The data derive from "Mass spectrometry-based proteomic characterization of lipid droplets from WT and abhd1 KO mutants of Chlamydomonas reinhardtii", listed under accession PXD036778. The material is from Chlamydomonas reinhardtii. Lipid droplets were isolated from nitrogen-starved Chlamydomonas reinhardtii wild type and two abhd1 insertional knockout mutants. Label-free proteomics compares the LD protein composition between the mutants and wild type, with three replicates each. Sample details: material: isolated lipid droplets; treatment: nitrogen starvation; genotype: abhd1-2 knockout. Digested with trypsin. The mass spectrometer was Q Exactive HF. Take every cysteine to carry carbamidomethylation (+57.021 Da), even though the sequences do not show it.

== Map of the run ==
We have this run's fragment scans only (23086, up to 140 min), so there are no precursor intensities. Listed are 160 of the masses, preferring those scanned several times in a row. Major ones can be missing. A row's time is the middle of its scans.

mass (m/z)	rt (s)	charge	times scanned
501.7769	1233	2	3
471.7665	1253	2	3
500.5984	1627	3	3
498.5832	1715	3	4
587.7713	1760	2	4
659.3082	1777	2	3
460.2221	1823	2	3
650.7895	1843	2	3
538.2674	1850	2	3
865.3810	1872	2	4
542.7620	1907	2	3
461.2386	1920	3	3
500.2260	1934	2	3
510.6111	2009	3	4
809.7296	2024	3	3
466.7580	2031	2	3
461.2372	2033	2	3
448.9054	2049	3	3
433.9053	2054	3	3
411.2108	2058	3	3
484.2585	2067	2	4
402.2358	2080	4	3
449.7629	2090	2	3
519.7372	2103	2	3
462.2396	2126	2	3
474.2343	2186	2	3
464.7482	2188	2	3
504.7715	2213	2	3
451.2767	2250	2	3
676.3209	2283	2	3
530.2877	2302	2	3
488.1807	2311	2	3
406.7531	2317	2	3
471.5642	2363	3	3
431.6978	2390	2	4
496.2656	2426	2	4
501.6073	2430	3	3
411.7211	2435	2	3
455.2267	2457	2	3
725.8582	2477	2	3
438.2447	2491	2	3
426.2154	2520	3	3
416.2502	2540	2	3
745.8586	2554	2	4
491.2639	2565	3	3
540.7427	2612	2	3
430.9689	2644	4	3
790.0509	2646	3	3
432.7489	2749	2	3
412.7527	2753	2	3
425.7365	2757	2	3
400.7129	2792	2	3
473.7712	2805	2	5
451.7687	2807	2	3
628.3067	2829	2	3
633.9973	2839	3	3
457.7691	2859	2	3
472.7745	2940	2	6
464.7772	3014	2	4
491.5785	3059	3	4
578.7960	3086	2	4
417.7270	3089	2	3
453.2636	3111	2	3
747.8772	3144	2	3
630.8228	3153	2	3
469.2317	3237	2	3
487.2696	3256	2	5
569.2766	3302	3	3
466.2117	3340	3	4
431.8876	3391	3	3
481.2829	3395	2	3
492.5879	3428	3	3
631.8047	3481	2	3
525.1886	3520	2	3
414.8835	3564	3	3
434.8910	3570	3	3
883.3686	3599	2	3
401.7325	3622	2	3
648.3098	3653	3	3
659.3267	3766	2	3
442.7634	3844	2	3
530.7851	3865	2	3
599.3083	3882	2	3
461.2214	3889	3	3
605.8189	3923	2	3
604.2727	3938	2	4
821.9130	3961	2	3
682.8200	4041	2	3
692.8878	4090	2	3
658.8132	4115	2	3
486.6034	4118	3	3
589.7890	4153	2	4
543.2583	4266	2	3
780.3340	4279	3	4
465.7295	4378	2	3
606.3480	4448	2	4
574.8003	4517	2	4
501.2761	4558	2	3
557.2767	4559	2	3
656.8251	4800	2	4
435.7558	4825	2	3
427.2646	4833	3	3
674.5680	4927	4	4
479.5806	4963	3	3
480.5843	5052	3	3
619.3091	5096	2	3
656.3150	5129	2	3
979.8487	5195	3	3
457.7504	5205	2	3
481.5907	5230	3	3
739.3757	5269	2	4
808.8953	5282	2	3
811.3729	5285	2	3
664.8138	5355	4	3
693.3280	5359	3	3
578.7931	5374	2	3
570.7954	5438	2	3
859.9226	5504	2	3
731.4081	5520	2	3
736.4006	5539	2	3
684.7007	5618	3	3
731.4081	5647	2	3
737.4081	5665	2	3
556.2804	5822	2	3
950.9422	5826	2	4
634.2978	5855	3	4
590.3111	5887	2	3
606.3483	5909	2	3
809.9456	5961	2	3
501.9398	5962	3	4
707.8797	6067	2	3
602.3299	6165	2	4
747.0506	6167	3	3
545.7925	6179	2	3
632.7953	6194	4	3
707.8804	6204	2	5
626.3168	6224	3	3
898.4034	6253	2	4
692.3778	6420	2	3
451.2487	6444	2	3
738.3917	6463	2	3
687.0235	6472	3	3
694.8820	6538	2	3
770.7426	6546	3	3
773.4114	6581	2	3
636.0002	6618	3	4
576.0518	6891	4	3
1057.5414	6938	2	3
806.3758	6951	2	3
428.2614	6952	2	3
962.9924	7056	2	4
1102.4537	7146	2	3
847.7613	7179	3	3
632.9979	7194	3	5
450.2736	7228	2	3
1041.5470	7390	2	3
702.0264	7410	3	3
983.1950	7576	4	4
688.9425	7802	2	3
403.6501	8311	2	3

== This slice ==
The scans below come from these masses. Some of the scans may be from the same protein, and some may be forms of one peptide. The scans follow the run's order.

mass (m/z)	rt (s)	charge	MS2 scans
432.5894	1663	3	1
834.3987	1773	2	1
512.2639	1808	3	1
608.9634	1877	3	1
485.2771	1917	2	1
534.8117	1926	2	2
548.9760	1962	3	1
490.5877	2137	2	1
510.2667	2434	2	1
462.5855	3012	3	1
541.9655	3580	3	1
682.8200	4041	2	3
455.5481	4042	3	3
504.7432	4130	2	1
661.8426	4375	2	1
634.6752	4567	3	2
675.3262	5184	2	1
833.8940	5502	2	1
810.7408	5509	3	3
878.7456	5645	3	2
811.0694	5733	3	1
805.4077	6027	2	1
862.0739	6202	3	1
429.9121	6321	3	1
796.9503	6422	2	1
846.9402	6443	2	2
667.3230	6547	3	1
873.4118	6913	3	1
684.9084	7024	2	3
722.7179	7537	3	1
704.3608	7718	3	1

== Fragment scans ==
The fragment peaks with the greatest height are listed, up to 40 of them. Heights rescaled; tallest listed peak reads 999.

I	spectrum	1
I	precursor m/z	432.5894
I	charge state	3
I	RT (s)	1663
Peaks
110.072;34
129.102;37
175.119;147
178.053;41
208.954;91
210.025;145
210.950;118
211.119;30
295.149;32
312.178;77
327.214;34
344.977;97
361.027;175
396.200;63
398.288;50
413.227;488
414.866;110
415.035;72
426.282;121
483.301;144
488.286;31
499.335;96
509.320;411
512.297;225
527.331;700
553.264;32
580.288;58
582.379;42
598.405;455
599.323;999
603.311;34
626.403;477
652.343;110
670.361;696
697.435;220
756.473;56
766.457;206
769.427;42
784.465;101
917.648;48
Sequence: ARVVTVASVTHR (0.99)
From: Uncharacterized protein (CHLRE_16g685400v5, A8ISA5)
Annotated peaks:
175.12	y1+ +R
312.18	y2+ +H
413.23	y3+ +T
512.30	y4+ +V
599.32	y5+ +S
670.36	y6+ +A
769.43	y7+ +V
327.21	b3+ +ARV
426.28	b4+ +V
527.33	b5+ +T
626.40	b6+ +V
697.44	b7+ +A
784.47	b8+ +S
295.15	y2-NH3+
396.20	y3-NH3+
652.34	y6-H2O+
211.12	b2-NH3+
509.32	b5-H2O+
766.46	b8-H2O+
398.29	a4+
499.34	a5+
598.41	a6+
756.47	a8+
110.07	immonium H

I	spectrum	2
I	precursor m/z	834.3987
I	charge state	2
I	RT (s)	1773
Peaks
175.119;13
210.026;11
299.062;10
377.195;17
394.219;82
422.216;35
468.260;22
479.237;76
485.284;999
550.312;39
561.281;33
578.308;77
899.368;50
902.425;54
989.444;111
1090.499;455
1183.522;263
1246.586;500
Sequence: LGNHGVTSCAADPGGVR (0.90)
From: Uncharacterized protein (CHLRE_16g685400v5, A8ISA5)
Annotated peaks:
175.12	y1+ +R
485.28	y5+
902.43	y9+
989.44	y10+ +S
1090.50	y11+ +T
1246.59	y13+ +GV
422.22	b4+
479.24	b5+ +G
578.31	b6+ +V
1183.52	b12+
468.26	y5-NH3+
561.28	b6-NH3+
394.22	a4+
550.31	a6+

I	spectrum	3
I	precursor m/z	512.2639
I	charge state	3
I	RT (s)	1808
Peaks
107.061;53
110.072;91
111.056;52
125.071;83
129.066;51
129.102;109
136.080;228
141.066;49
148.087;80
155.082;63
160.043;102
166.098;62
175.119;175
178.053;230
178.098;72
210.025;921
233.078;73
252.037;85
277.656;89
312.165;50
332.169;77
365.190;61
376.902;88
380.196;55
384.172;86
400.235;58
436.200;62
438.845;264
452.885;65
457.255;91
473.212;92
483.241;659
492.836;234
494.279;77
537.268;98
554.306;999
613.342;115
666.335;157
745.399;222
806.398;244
Sequence: HM(ox)VVPTQATPGAPGR (0.90)
From: Uncharacterized protein (CHLRE_04g224700v5, A0A2K3DUH5)
Annotated peaks:
175.12	y1+ +R
400.24	y4+ +APG
457.26	y5+ +G
554.31	y6+ +P
277.66	y6++
384.17	b3+ +HM(ox)V
483.24	b4+ +V
312.17	y3-NH3+
332.17	b6-H2O++
745.40	b7-CH4SO+
380.20	internal PGAPG
110.07	immonium H

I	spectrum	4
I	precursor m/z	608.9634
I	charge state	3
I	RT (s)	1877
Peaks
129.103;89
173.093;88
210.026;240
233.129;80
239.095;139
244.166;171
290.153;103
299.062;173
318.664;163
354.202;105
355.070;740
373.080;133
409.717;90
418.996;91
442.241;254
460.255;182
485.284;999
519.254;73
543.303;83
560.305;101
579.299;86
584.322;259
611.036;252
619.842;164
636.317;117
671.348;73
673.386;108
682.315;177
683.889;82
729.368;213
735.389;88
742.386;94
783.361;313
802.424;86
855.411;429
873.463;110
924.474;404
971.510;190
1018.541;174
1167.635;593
Relative to scan 2, this peptide measures about 157.09 Da heavier. The peaks in common include that scan's y5+. Shifted by that mass: scan 2's b4+ to 579.30 (b5+ here), b5+ to 636.32 (b6+ here), b6+ to 735.39 (b7+ here).
Sequence: RLGN(deam)HGVTSCAADPGGVR (0.85)
From: Uncharacterized protein (CHLRE_16g685400v5, A8ISA5)
Annotated peaks:
485.28	y5+
671.35	y7+ +AD
742.39	y8+ +A
442.24	b4+
579.30	b5+ +H
290.15	b5++
636.32	b6+ +G
318.66	b6++
735.39	b7+ +V
409.72	b8-H2O++

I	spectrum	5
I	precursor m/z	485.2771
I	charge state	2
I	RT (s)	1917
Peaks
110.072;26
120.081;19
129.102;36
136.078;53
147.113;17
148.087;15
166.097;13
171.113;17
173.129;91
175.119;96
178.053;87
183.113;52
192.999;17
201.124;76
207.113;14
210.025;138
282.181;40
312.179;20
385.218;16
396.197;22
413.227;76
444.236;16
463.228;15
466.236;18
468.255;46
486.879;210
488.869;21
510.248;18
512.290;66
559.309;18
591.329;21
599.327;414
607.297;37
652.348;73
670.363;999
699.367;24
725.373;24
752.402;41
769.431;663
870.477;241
Compared with scan 1, this peptide measures about 326.21 Da lighter. The peaks in common include that scan's y1+, y2+, y3+, y4+, y5+, y6+ and y7+. Moved by the same mass: scan 1's b5+ to 201.12 (b2+ here).
Sequence: VTVASVTHR (0.99)
From: Uncharacterized protein (CHLRE_16g685400v5, A8ISA5)
Annotated peaks:
175.12	y1+ +R
312.18	y2+ +H
413.23	y3+ +T
512.29	y4+ +V
599.33	y5+ +S
670.36	y6+ +A
769.43	y7+ +V
385.22	y7++
870.48	y8+ +T
201.12	b2+ +VT
396.20	y3-NH3+
652.35	y6-H2O+
752.40	y7-NH3+
183.11	b2-H2O+
282.18	b3-H2O+
173.13	a2+
171.11	internal VA
110.07	immonium H

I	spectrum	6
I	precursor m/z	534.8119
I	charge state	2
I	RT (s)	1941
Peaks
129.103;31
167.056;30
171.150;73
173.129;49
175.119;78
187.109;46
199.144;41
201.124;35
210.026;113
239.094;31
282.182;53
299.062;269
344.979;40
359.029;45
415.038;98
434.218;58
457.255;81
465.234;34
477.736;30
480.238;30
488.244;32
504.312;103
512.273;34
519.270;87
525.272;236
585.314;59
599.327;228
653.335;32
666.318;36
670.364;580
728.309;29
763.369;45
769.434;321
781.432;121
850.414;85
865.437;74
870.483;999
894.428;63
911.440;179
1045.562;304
Against scan 5, this peptide measures about 99.07 Da heavier. Shared peaks include scan 5's y1+, y5+, y6+, y7+ and y8+.
Sequence: VVTVASVTHR (0.99)
From: Uncharacterized protein (CHLRE_16g685400v5, A8ISA5)
Annotated peaks:
175.12	y1+ +R
599.33	y5+
670.36	y6+ +A
769.43	y7+ +V
870.48	y8+ +T
199.14	b2+ +VV
653.34	y6-NH3+
282.18	b3-H2O+
171.15	a2+
173.13	internal VT-CO
187.11	internal SV
201.12	internal VT

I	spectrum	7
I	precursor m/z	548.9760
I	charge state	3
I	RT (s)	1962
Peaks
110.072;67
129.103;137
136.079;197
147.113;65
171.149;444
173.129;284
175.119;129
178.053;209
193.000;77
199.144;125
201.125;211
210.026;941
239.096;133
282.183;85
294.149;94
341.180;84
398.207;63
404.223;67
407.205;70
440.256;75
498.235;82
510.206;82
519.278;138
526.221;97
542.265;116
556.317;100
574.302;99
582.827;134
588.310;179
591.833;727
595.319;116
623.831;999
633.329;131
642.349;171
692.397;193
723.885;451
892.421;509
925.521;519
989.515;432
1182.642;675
Sequence: VVTVASVTHRTTVM(ox)K (0.99)
From: Uncharacterized protein (CHLRE_16g685400v5, A8ISA5)
Annotated peaks:
147.11	y1+ +K
294.15	y2+ +M(ox)
595.32	y5+ +TTV
989.52	y8+ +THR
588.31	y10++ +SV
623.83	y11++ +A
723.89	y13++ +TV
199.14	b2+ +VV
129.10	y1-H2O+
925.52	y8-CH4SO+
556.32	y10-CH4SO++
591.83	y11-CH4SO++
282.18	b3-H2O+
171.15	a2+
110.07	immonium H

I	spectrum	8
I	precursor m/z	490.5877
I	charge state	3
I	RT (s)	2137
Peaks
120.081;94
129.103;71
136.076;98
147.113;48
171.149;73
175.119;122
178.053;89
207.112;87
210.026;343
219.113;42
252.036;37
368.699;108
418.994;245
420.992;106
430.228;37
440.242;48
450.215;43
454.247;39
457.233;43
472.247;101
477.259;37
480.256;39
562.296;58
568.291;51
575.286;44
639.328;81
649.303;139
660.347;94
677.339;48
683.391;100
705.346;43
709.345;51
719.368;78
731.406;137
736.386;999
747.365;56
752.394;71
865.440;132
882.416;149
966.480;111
Sequence: VVASFTEPAQQHR (0.99)
From: Uncharacterized protein (CHLRE_26g756747v5, A0A2K3CN32)
Annotated peaks:
175.12	y1+ +R
440.24	y3+ +QH
568.29	y4+ +Q
639.33	y5+ +A
736.39	y6+ +P
368.70	y6++
865.44	y7+ +E
966.48	y8+ +T
719.37	y6-NH3+
677.34	y12-NH3++
171.15	a2+
120.08	immonium F

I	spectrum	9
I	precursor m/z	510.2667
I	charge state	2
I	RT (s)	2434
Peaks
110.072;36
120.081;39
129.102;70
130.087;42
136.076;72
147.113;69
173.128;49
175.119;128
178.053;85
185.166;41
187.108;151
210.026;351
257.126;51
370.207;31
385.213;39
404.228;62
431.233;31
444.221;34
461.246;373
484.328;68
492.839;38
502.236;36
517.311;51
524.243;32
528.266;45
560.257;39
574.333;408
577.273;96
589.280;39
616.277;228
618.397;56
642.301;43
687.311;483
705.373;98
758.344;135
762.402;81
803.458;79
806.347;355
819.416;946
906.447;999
Sequence: LSGGMLGGATR (0.99)
From: Uncharacterized protein (CHLRE_16g685400v5, A8ISA5)
Annotated peaks:
175.12	y1+ +R
404.23	y4+ +GAT
461.25	y5+ +G
574.33	y6+ +L
705.37	y7+ +M
762.40	y8+ +G
819.42	y9+ +G
906.45	y10+ +S
444.22	y5-NH3+
173.13	a2+

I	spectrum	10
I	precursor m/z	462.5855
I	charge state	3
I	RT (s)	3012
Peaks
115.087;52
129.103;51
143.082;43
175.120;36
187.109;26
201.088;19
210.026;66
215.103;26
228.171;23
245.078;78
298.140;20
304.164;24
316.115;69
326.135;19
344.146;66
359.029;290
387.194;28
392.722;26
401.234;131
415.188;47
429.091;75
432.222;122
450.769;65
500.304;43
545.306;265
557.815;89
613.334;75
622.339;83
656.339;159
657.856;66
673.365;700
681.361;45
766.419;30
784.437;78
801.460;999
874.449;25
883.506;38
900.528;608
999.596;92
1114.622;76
Sequence: AAEDVVKQIQER (0.99)
From: Uncharacterized protein (CHLRE_16g685400v5, A8ISA5)
Annotated peaks:
175.12	y1+ +R
304.16	y2+ +E
432.22	y3+ +Q
545.31	y4+ +I
673.37	y5+ +Q
801.46	y6+ +K
401.23	y6++
900.53	y7+ +V
450.77	y7++
999.60	y8+ +V
500.30	y8++
1114.62	y9+ +D
557.82	y9++
622.34	y10++ +E
657.86	y11++ +A
143.08	b2+ +AA
656.34	y5-NH3+
784.44	y6-NH3+
392.72	y6-NH3++
883.51	y7-NH3+
613.33	y10-H2O++
115.09	a2+
187.11	internal DV-CO
201.09	internal AE
215.10	internal DV
228.17	internal VK
245.08	internal ED
316.12	internal AED
326.14	internal EDV-H2O
344.15	internal EDV

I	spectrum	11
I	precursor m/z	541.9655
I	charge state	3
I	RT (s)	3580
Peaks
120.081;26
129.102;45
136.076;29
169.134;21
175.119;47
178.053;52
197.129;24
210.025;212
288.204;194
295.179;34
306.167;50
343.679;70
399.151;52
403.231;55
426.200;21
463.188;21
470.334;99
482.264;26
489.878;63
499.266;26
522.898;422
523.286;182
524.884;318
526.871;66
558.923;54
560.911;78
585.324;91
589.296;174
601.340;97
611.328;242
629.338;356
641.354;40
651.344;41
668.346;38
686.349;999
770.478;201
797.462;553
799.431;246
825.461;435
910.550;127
Sequence: RTVNGTPVLPADDLR (0.99)
From: Uncharacterized protein (CHLRE_16g685400v5, A8ISA5)
Annotated peaks:
175.12	y1+ +R
288.20	y2+ +L
403.23	y3+ +D
589.30	y5+ +AD
686.35	y6+ +P
343.68	y6++
799.43	y7+ +L
629.34	b6+
825.46	b8+ +PV
611.33	b12++
306.17	b6-H2O++
601.34	a6+
797.46	a8+
169.13	internal PV-CO
197.13	internal PV
399.15	internal PADD

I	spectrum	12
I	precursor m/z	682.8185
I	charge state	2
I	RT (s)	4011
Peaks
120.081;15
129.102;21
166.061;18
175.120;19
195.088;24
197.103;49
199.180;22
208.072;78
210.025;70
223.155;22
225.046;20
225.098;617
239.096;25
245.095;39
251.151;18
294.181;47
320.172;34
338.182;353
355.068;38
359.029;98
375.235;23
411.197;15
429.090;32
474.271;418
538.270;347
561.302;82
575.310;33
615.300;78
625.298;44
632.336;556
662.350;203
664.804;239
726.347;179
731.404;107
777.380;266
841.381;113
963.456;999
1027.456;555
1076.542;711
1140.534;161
Sequence: SHIWDTSPM(ox)FK (0.99)
From: Uncharacterized protein (CHLRE_16g685400v5, A8ISA5)
Annotated peaks:
294.18	y2+ +FK
538.27	y4+ +PM(ox)
625.30	y5+ +S
726.35	y6+ +T
841.38	y7+ +D
1027.46	y8+ +W
1140.53	y9+ +I
225.10	b2+ +SH
338.18	b3+ +I
129.10	y1-H2O+
474.27	y4-CH4SO+
561.30	y5-CH4SO+
662.35	y6-CH4SO+
777.38	y7-CH4SO+
963.46	y8-CH4SO+
1076.54	y9-CH4SO+
320.17	b3-H2O+
197.10	a2+
120.08	immonium F

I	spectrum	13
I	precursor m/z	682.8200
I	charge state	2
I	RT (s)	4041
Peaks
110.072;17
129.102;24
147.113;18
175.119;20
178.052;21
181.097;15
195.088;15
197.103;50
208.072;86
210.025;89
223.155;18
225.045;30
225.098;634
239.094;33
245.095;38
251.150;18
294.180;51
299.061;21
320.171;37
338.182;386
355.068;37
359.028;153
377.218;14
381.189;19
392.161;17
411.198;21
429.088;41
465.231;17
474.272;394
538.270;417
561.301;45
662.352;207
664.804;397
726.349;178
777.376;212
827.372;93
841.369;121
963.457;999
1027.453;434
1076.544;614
Same precursor as scan 12. The peaks in common include that scan's b2+, b3+, y2+, y4+, y6+, y7+ and y8+.
Sequence: SHIWDTSPM(ox)FK (0.99)
From: Uncharacterized protein (CHLRE_16g685400v5, A8ISA5)
Annotated peaks:
147.11	y1+ +K
294.18	y2+ +F
538.27	y4+ +PM(ox)
726.35	y6+ +TS
841.37	y7+ +D
1027.45	y8+ +W
225.10	b2+ +SH
338.18	b3+ +I
827.37	b7+
129.10	y1-H2O+
377.22	y3-CH4SO+
474.27	y4-CH4SO+
561.30	y5-CH4SO+
662.35	y6-CH4SO+
777.38	y7-CH4SO+
963.46	y8-CH4SO+
1076.54	y9-CH4SO+
320.17	b3-H2O+
197.10	a2+
223.16	internal HI-CO
245.10	internal PM(ox)
251.15	internal HI
392.16	internal PM(ox)F
110.07	immonium H

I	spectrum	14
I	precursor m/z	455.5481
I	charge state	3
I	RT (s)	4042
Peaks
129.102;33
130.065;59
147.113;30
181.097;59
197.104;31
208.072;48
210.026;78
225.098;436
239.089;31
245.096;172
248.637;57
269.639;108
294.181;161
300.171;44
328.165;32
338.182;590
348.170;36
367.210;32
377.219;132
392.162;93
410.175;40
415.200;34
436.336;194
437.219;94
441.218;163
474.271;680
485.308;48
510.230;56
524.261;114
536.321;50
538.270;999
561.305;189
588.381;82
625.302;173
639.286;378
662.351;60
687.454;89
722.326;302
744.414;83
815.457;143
The same neutral mass as scan 12, at another charge. Recurring here: that scan's b2+, b3+, y2+, y4+ and y5+.
Sequence: SHIWDTSPM(ox)FK (0.99)
From: Uncharacterized protein (CHLRE_16g685400v5, A8ISA5)
Annotated peaks:
147.11	y1+ +K
294.18	y2+ +F
441.22	y3+ +M(ox)
538.27	y4+ +P
269.64	y4++
625.30	y5+ +S
225.10	b2+ +SH
338.18	b3+ +I
524.26	b4+ +W
639.29	b5+ +D
129.10	y1-H2O+
377.22	y3-CH4SO+
474.27	y4-CH4SO+
561.31	y5-CH4SO+
662.35	y6-CH4SO+
722.33	b6-H2O+
197.10	a2+
245.10	internal PM(ox)
300.17	internal IW
392.16	internal PM(ox)F
415.20	internal IWD

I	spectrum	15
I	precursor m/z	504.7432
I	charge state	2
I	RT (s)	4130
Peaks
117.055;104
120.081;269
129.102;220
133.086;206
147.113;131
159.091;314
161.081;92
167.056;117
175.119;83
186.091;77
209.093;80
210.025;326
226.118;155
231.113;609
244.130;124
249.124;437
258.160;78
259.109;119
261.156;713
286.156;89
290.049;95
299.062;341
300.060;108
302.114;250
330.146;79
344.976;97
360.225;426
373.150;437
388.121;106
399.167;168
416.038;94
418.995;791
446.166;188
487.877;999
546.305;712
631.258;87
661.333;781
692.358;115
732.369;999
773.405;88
Sequence: EFADWVNK (0.99)
From: Uncharacterized protein (CHLRE_16g685400v5, A8ISA5)
Annotated peaks:
147.11	y1+ +K
261.16	y2+ +N
360.23	y3+ +V
546.31	y4+ +W
661.33	y5+ +D
732.37	y6+ +A
129.10	y1-H2O+
244.13	y2-NH3+
259.11	b2-H2O+
330.15	b3-H2O+
631.26	b5-H2O+
249.12	a2+
258.16	internal WV-CO
286.16	internal WV
302.11	internal DW
373.15	internal ADW
120.08	immonium F
159.09	immonium W

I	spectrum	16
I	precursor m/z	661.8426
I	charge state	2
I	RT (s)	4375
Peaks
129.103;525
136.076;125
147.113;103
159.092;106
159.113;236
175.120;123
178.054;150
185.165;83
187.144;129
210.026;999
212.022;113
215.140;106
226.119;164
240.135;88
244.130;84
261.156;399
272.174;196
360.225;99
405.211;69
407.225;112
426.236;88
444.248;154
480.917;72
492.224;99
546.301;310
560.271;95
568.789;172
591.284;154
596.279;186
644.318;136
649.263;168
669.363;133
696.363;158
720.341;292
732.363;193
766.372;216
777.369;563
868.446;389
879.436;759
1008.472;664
Against scan 15, the neutral mass is about 314.20 Da heavier. Shared peaks include scan 15's y1+, y2+, y3+, y4+ and y6+.
Sequence: SVKEFADWVNK (0.99)
From: Uncharacterized protein (CHLRE_16g685400v5, A8ISA5)
Annotated peaks:
147.11	y1+ +K
261.16	y2+ +N
360.23	y3+ +V
546.30	y4+ +W
732.36	y6+ +AD
879.44	y7+ +F
1008.47	y8+ +E
568.79	y9++ +K
444.25	b4+
777.37	b7+ +FAD
129.10	y1-H2O+
244.13	y2-NH3+
560.27	y9-NH3++
426.24	b4-H2O+
159.11	a2+
405.21	internal KEF
159.09	immonium W

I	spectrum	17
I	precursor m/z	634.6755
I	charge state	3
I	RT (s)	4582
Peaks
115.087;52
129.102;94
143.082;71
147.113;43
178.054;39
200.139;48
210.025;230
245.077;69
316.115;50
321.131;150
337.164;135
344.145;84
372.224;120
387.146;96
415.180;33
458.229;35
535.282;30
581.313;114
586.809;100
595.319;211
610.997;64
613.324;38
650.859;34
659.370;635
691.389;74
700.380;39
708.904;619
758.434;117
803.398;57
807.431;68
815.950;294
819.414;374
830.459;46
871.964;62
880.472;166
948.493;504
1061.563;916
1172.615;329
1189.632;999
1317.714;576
Compared with scan 10, this peptide measures about 516.27 Da heavier. Recurring here: scan 10's b2+. Moved by the same mass: scan 10's y1+ to 691.39 (y6+ here), y3+ to 948.49 (y8+ here), y4+ to 1061.56 (y9+ here), y5+ to 1189.63 (y10+ here), y6+ to 1317.71 (y11+ here).
Sequence: AAEDVVKQIQERYPGAK (0.99)
From: Uncharacterized protein (CHLRE_16g685400v5, A8ISA5)
Annotated peaks:
147.11	y1+ +K
372.22	y4+ +PGA
535.28	y5+ +Y
691.39	y6+ +R
948.49	y8+ +QE
1061.56	y9+ +I
1189.63	y10+ +Q
595.32	y10++
1317.71	y11+ +K
659.37	y11++
708.90	y12++ +V
758.43	y13++ +V
815.95	y14++ +D
880.47	y15++ +E
611.00	y16+++ +A
143.08	b2+ +AA
387.15	b4+ +ED
129.10	y1-H2O+
200.14	y2-H2O+
803.40	y7-NH3+
1172.62	y10-NH3+
586.81	y10-NH3++
650.86	y11-NH3++
700.38	y12-NH3++
807.43	y14-NH3++
871.96	y15-NH3++
115.09	a2+
245.08	internal ED
316.12	internal AED
344.15	internal EDV
415.18	internal AEDV

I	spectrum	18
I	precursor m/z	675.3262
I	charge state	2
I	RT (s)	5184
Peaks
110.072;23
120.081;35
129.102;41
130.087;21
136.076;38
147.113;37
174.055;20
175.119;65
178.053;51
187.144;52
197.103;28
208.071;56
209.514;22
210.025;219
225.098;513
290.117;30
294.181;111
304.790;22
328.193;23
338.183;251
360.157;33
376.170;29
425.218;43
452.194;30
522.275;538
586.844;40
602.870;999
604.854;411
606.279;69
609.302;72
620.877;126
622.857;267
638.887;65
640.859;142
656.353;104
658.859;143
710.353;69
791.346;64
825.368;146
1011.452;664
Sequence: SHIWDTSPMFK via the M+1 peak (0.99)
From: Uncharacterized protein (CHLRE_16g685400v5, A8ISA5)
Annotated peaks:
147.11	y1+ +K
294.18	y2+ +F
425.22	y3+ +M
522.28	y4+ +P
609.30	y5+ +S
710.35	y6+ +T
825.37	y7+ +D
1011.45	y8+ +W
225.10	b2+ +SH
338.18	b3+ +I
129.10	y1-H2O+
130.09	y1-NH3+
197.10	a2+
376.17	internal PMF
110.07	immonium H
120.08	immonium F

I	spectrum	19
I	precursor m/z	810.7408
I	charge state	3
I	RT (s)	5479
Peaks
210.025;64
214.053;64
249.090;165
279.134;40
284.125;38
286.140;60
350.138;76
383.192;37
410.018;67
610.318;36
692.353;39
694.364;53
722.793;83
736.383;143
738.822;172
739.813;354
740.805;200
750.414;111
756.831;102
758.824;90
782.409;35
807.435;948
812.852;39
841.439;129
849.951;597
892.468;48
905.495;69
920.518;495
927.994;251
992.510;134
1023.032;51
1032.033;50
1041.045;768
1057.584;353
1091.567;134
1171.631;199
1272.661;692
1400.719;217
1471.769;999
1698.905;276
Sequence: TM(ox)TPEGVGGIAQTNHLGPYTLTR (0.99)
From: Uncharacterized protein (CHLRE_16g685400v5, A8ISA5)
Annotated peaks:
750.41	y6+
807.44	y7+ +G
920.52	y8+ +L
1057.58	y9+ +H
1171.63	y10+ +N
1272.66	y11+ +T
1400.72	y12+ +Q
1471.77	y13+ +A
736.38	y13++
1698.91	y16+ +GGI
849.95	y16++
927.99	y18++ +GV
992.51	y19++ +E
1041.05	y20++ +P
694.36	y20+++
1091.57	y21++ +T
249.09	b2+ +TM(ox)
350.14	b3+ +T
692.35	y12-NH3++
841.44	y16-NH3++
1032.03	y20-H2O++
286.14	b3-CH4SO+
383.19	b4-CH4SO+
284.13	internal PEG

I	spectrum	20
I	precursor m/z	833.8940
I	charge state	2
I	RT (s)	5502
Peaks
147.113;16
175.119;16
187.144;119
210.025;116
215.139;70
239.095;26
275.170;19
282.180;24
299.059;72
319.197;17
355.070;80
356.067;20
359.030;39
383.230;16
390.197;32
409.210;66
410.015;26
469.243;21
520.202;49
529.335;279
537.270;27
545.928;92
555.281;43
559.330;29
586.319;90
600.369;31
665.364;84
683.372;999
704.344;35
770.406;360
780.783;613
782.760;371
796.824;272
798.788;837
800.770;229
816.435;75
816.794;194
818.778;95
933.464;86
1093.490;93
Sequence: TIIDMCYSPPVDGAK (0.99)
From: Uncharacterized protein (CHLRE_16g685400v5, A8ISA5)
Annotated peaks:
147.11	y1+ +K
275.17	y3+ +GA
390.20	y4+ +D
586.32	y6+ +PV
683.37	y7+ +P
770.41	y8+ +S
933.46	y9+ +Y
1093.49	y10+ +C
215.14	b2+ +TI
665.36	y7-H2O+
187.14	a2+
409.21	internal PPVD
537.27	internal PPVDGA

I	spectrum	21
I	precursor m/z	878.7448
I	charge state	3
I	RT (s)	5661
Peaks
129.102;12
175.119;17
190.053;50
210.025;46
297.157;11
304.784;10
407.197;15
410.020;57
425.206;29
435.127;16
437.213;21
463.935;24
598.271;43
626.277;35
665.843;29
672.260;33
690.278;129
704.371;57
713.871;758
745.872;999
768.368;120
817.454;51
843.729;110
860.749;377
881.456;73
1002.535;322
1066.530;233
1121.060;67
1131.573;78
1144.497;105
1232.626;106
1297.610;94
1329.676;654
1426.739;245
Sequence: (ac)-M(ox)EDGKAPGAAGTPPTEGGAIGIM(ox)FER (0.90)
From: Adenine/guanine permease AZG1 (CHLRE_06g260700v5, A0A2K3DMN4)
Annotated peaks:
175.12	y1+ +R
598.27	y4+ +M(ox)FE
768.37	y6+ +GI
881.46	y7+ +I
1066.53	y10+ +GGA
745.87	y14++
190.05	b1+ +(ac)-M(ox)
690.28	b6+
1144.50	b12+
704.37	y6-CH4SO+
817.45	y7-CH4SO+
1002.54	y10-CH4SO+
1232.63	y12-CH4SO+
1329.68	y13-CH4SO+
1426.74	y14-CH4SO+
713.87	y14-CH4SO++
626.28	b6-CH4SO+
672.26	b6-H2O+
297.16	internal APGA
425.21	internal PPTE

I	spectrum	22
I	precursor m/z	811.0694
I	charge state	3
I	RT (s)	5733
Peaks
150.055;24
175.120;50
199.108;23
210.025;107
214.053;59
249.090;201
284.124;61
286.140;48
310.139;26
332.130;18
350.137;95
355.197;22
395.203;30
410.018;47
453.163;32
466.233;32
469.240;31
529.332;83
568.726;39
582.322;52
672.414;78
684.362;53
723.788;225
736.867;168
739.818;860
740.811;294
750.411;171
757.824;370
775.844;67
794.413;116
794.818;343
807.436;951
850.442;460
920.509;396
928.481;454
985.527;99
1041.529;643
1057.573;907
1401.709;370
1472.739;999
Relative to scan 19, the neutral mass is about 0.99 Da heavier. Recurring here: scan 19's b2+, b3+, y6+, y7+, y8+ and y9+. Moved by the same mass, divided by the ion's charge: scan 19's y12+ to 1401.71, y13+ to 1472.74, y13++ to 736.87, y16++ to 850.44, y18++ to 928.48.
Sequence: TM(ox)TPEGVGGIAQTN(deam)HLGPYTLTR (0.70) or TM(ox)TPEGVGGIAQ(deam)TNHLGPYTLTR (0.30)
Positional isomers that this scan does not fully resolve.
From: Uncharacterized protein (CHLRE_16g685400v5, A8ISA5)
Annotated peaks under the best match:
175.12	y1+ +R
750.41	y6+
807.44	y7+ +G
920.51	y8+ +L
1057.57	y9+ +H
1401.71	y12+ +QTN(deam)
1472.74	y13+ +A
736.87	y13++
850.44	y16++ +GGI
928.48	y18++ +GV
1041.53	y20++ +PE
249.09	b2+ +TM(ox)
350.14	b3+ +T
286.14	b3-CH4SO+
332.13	b3-H2O+
199.11	internal TP
284.12	internal PEG

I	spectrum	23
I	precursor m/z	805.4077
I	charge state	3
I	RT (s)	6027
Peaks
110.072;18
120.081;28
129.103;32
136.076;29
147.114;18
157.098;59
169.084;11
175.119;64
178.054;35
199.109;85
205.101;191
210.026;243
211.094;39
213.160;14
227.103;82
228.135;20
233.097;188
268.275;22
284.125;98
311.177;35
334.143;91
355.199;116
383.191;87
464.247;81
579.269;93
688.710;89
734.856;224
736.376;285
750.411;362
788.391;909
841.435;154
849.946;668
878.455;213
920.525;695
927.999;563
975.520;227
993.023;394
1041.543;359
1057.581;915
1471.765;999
Compared with scan 19, the neutral mass is about 16.00 Da lighter. Shared peaks include that scan's y6+, y8+, y9+, y13+, y13++, y16++ and y18++. Moved by the same mass: that scan's b2+ to 233.10, b3+ to 334.14.
Sequence: TMTPEGVGGIAQTNHLGPYTLTR (0.90)
From: Uncharacterized protein (CHLRE_16g685400v5, A8ISA5)
Annotated peaks:
175.12	y1+ +R
750.41	y6+
920.53	y8+ +LG
1057.58	y9+ +H
1471.77	y13+
736.38	y13++
849.95	y16++ +GGI
928.00	y18++ +GV
233.10	b2+ +TM
334.14	b3+ +T
841.44	y16-NH3++
205.10	a2+
129.10	internal GV-CO
157.10	internal GV
199.11	internal TP
227.10	internal PE
228.14	internal GGI
284.13	internal PEG
383.19	internal PEGV
110.07	immonium H
136.08	immonium Y

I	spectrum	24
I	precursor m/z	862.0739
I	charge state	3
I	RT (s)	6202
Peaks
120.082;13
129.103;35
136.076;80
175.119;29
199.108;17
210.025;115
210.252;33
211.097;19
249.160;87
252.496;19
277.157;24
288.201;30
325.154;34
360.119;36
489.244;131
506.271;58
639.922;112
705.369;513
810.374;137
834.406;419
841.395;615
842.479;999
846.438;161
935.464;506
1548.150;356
Sequence: YLFDKATGYTPTGSM(ox)TEAQW(diox)LR (0.35)
From: Ubiquinol oxidase (AOX1, O65000), if the peptide is right
Annotated peaks:
175.12	y1+ +R
288.20	y2+ +L
506.27	y3+ +W(diox)
705.37	y5+ +AQ
834.41	y6+ +E
935.46	y7+ +T
277.16	b2+ +YL
489.24	y3-NH3+
249.16	a2+
199.11	internal TP
120.08	immonium F
136.08	immonium Y

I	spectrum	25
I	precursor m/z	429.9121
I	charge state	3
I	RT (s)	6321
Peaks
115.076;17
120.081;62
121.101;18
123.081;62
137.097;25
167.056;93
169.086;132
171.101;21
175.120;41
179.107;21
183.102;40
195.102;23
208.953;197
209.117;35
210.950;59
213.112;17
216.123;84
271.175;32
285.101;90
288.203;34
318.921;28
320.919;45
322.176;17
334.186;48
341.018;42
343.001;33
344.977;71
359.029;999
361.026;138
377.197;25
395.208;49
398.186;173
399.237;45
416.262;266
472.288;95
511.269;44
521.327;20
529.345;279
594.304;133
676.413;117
Sequence: M(ox)HLITFLQLR (0.99)
From: Ubiquinol oxidase (AOX1, O65000)
Annotated peaks:
175.12	y1+ +R
288.20	y2+ +L
416.26	y3+ +Q
529.35	y4+ +L
676.41	y5+ +F
285.10	b2+ +M(ox)H
398.19	b3+ +L
511.27	b4+ +I
271.18	y2-NH3+
399.24	y3-NH3+
334.19	b3-CH4SO+
594.30	b5-H2O+
120.08	immonium F

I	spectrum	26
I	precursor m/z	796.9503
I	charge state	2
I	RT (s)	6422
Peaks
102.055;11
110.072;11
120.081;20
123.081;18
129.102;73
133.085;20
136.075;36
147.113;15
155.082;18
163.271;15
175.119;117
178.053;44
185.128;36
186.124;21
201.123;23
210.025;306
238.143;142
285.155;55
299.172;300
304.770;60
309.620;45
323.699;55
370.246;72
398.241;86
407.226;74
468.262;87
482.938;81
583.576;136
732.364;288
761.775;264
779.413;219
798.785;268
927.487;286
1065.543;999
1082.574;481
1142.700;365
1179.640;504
Sequence: LANVLFAYELQRR (0.99)
From: Uncharacterized protein (CHLRE_16g685400v5, A8ISA5)
Annotated peaks:
175.12	y1+ +R
468.26	y7++
1082.57	y8+ +F
185.13	b2+ +LA
299.17	b3+ +N
398.24	b4+ +V
1065.54	y8-NH3+
370.25	a4+
285.16	internal ANV
102.06	immonium E
120.08	immonium F
136.08	immonium Y

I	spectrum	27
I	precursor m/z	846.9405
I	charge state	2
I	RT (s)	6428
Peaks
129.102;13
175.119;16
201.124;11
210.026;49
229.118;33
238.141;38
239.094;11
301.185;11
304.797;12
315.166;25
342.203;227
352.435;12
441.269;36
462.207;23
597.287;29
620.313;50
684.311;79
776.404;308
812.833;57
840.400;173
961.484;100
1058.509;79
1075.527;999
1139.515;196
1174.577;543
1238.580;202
Sequence: LDILVNNAGVSFM(ox)QR (0.99)
From: Uncharacterized protein (CHLRE_16g685400v5, A8ISA5)
Annotated peaks:
175.12	y1+ +R
597.29	y4+ +FM(ox)Q
684.31	y5+ +S
840.40	y7+ +GV
1139.52	y10+ +NNA
1238.58	y11+ +V
229.12	b2+ +LD
342.20	b3+ +I
620.31	y5-CH4SO+
776.40	y7-CH4SO+
961.48	y9-CH4SO+
1075.53	y10-CH4SO+
201.12	a2+
315.17	internal AGVS
441.27	internal DILV

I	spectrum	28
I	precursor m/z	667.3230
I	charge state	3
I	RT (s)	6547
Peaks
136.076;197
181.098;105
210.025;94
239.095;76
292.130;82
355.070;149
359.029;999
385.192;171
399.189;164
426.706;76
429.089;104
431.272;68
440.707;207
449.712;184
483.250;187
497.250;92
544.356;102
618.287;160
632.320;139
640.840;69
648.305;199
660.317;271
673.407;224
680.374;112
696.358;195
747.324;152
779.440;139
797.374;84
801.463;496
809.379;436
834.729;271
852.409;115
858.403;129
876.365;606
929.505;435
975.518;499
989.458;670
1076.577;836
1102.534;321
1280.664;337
Sequence: DRGW(diox)IHTLLEEAENER (0.35)
From: Ubiquinol oxidase (AOX1, O65000), if the peptide is right
Annotated peaks:
618.29	y5+
747.32	y6+ +E
876.37	y7+ +E
989.46	y8+ +L
1102.53	y9+ +L
660.32	b5+
797.37	b6+ +H
399.19	b6++
449.71	b7++ +T
440.71	b7-H2O++
497.25	b8-H2O++
632.32	a5+

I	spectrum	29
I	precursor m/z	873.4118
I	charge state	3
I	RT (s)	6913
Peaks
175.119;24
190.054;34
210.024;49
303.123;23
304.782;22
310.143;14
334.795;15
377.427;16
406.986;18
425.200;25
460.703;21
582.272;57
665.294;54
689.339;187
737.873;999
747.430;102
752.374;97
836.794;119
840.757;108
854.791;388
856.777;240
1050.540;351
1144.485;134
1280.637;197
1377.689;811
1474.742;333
Compared with scan 21, the neutral mass is about 16.00 Da lighter. The peaks in common include that scan's b1+, b12+ and y1+. Moved by the same mass, divided by the ion's charge: that scan's y4+ to 582.27, y6+ to 752.37, y10+ to 1050.54, y14++ to 737.87.
Sequence: (ac)-M(ox)EDGKAPGAAGTPPTEGGAIGIMFER (0.90)
From: Adenine/guanine permease AZG1 (CHLRE_06g260700v5, A0A2K3DMN4)
Annotated peaks:
175.12	y1+ +R
582.27	y4+ +MFE
752.37	y6+ +GI
1050.54	y10+
1280.64	y12+ +TE
1377.69	y13+ +P
689.34	y13++
1474.74	y14+ +P
737.87	y14++
190.05	b1+ +(ac)-M(ox)
1144.49	b12+

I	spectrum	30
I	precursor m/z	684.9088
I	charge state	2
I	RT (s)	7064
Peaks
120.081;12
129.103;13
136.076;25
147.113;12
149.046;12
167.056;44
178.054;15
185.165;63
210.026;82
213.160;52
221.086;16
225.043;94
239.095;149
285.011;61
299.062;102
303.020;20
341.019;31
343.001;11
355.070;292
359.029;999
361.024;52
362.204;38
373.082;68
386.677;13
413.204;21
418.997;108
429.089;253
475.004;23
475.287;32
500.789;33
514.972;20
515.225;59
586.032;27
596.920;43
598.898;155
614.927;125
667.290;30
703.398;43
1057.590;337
Sequence: LVVGPSLDLLSQK (0.99)
From: Uncharacterized protein (CHLRE_16g685400v5, A8ISA5)
Annotated peaks:
147.11	y1+ +K
362.20	y3+ +SQ
475.29	y4+ +L
703.40	y6+ +DL
500.79	y9++ +PSL
1057.59	y10+ +G
213.16	b2+ +LV
129.10	y1-H2O+
185.17	a2+

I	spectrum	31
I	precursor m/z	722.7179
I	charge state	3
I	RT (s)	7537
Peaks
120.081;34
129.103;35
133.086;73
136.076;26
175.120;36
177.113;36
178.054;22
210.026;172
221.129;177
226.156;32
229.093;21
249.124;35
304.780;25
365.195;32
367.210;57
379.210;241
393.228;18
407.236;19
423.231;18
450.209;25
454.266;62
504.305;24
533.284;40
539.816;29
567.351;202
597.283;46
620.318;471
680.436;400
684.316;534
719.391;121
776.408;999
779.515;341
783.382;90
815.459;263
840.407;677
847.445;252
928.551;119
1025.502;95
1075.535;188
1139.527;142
Compared with scan 27, the neutral mass is about 473.27 Da heavier. The peaks in common include that scan's y1+, y4+, y5+, y7+ and y10+. Shifted by that mass: that scan's b3+ to 815.46 (b7+ here).
Sequence: TFPKLDILVNNAGVSFM(ox)QR (0.99)
From: Uncharacterized protein (CHLRE_16g685400v5, A8ISA5)
Annotated peaks:
175.12	y1+ +R
450.21	y3+ +M(ox)Q
597.28	y4+ +F
684.32	y5+ +S
783.38	y6+ +V
840.41	y7+ +G
1139.53	y10+ +NNA
249.12	b2+ +TF
815.46	b7+
928.55	b8+ +L
533.28	y4-CH4SO+
620.32	y5-CH4SO+
776.41	y7-CH4SO+
847.45	y8-CH4SO+
1075.54	y10-CH4SO+
221.13	a2+
454.27	internal PKLD
567.35	internal PKLDI
680.44	internal PKLDIL
120.08	immonium F

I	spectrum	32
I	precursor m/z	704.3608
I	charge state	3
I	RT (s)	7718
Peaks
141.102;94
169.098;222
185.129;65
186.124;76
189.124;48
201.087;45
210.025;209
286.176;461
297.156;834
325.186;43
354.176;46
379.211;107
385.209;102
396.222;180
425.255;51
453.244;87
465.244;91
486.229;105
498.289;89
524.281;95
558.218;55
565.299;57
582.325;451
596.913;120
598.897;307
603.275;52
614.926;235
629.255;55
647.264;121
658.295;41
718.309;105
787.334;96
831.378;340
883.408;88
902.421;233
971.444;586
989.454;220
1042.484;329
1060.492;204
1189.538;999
Sequence: LAAELW(diox)DASAEIAGVPAQPAV (0.85)
From: Uncharacterized protein (CHLRE_16g685400v5, A8ISA5)
Annotated peaks:
189.12	y2+ +AV
286.18	y3+ +P
582.33	y6+ +PAQ
185.13	b2+ +LA
385.21	b4+ +AE
498.29	b5+ +L
831.38	b7+ +W(diox)D
902.42	b8+ +A
989.45	b9+ +S
1060.49	b10+ +A
1189.54	b11+ +E
396.22	y4-H2O+
565.30	y6-NH3+
971.44	b9-H2O+
1042.48	b10-H2O+
141.10	internal PA-CO
169.10	internal PA
201.09	internal AE
297.16	internal PAQ
325.19	internal AGVP
465.24	internal PAQPA

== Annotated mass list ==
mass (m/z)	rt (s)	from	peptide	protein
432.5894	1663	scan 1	ARVVTVASVTHR	Uncharacterized protein (A8ISA5)
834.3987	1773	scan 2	LGNHGVTSCAADPGGVR	Uncharacterized protein (A8ISA5)
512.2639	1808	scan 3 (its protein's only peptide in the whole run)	HM(ox)VVPTQATPGAPGR	Uncharacterized protein (A0A2K3DUH5) (rests on one peptide)
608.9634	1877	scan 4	RLGN(deam)HGVTSCAADPGGVR	Uncharacterized protein (A8ISA5)
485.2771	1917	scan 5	VTVASVTHR	Uncharacterized protein (A8ISA5)
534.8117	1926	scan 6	VVTVASVTHR	Uncharacterized protein (A8ISA5)
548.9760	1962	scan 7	VVTVASVTHRTTVM(ox)K	Uncharacterized protein (A8ISA5)
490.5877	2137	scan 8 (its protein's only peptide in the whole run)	VVASFTEPAQQHR	Uncharacterized protein (A0A2K3CN32) (rests on one peptide)
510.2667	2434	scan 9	LSGGMLGGATR	Uncharacterized protein (A8ISA5)
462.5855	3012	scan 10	AAEDVVKQIQER	Uncharacterized protein (A8ISA5)
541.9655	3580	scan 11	RTVNGTPVLPADDLR	Uncharacterized protein (A8ISA5)
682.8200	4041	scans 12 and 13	SHIWDTSPM(ox)FK	Uncharacterized protein (A8ISA5)
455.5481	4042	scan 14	SHIWDTSPM(ox)FK	Uncharacterized protein (A8ISA5)
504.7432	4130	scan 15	EFADWVNK	Uncharacterized protein (A8ISA5)
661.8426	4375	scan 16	SVKEFADWVNK	Uncharacterized protein (A8ISA5)
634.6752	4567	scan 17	AAEDVVKQIQERYPGAK	Uncharacterized protein (A8ISA5)
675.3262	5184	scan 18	SHIWDTSPMFK via the M+1 peak	Uncharacterized protein (A8ISA5)
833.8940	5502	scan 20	TIIDMCYSPPVDGAK	Uncharacterized protein (A8ISA5)
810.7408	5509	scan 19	TM(ox)TPEGVGGIAQTNHLGPYTLTR	Uncharacterized protein (A8ISA5)
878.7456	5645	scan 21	(ac)-M(ox)EDGKAPGAAGTPPTEGGAIGIM(ox)FER	Adenine/guanine permease AZG1 (A0A2K3DMN4)
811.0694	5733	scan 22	TM(ox)TPEGVGGIAQTN(deam)HLGPYTLTR (site uncertain)	Uncharacterized protein (A8ISA5)
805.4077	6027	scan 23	TMTPEGVGGIAQTNHLGPYTLTR	Uncharacterized protein (A8ISA5)
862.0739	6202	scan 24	YLFDKATGYTPTGSM(ox)TEAQW(diox)LR (only a guess)	AOX1, if the peptide is right
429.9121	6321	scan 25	M(ox)HLITFLQLR	AOX1
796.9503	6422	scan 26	LANVLFAYELQRR	Uncharacterized protein (A8ISA5)
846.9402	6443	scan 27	LDILVNNAGVSFM(ox)QR	Uncharacterized protein (A8ISA5)
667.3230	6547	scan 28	DRGW(diox)IHTLLEEAENER (only a guess)	AOX1, if the peptide is right
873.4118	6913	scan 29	(ac)-M(ox)EDGKAPGAAGTPPTEGGAIGIMFER	Adenine/guanine permease AZG1 (A0A2K3DMN4)
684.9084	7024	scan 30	LVVGPSLDLLSQK	Uncharacterized protein (A8ISA5)
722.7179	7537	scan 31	TFPKLDILVNNAGVSFM(ox)QR	Uncharacterized protein (A8ISA5)
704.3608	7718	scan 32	LAAELW(diox)DASAEIAGVPAQPAV	Uncharacterized protein (A8ISA5)

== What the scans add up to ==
- Scans 1, 2, 4, 5, 6, 7, 9, 10, 11, 12, 13, 14, 15, 16, 17, 18, 19, 20, 22, 23, 26, 27, 30, 31 and 32: 20 peptides of Uncharacterized protein (CHLRE_16g685400v5, A8ISA5). These scans cover residues 44-126, 137-153, 172-212, 218-232, 247-261, 312-322 and 335-355 of its 355 residues.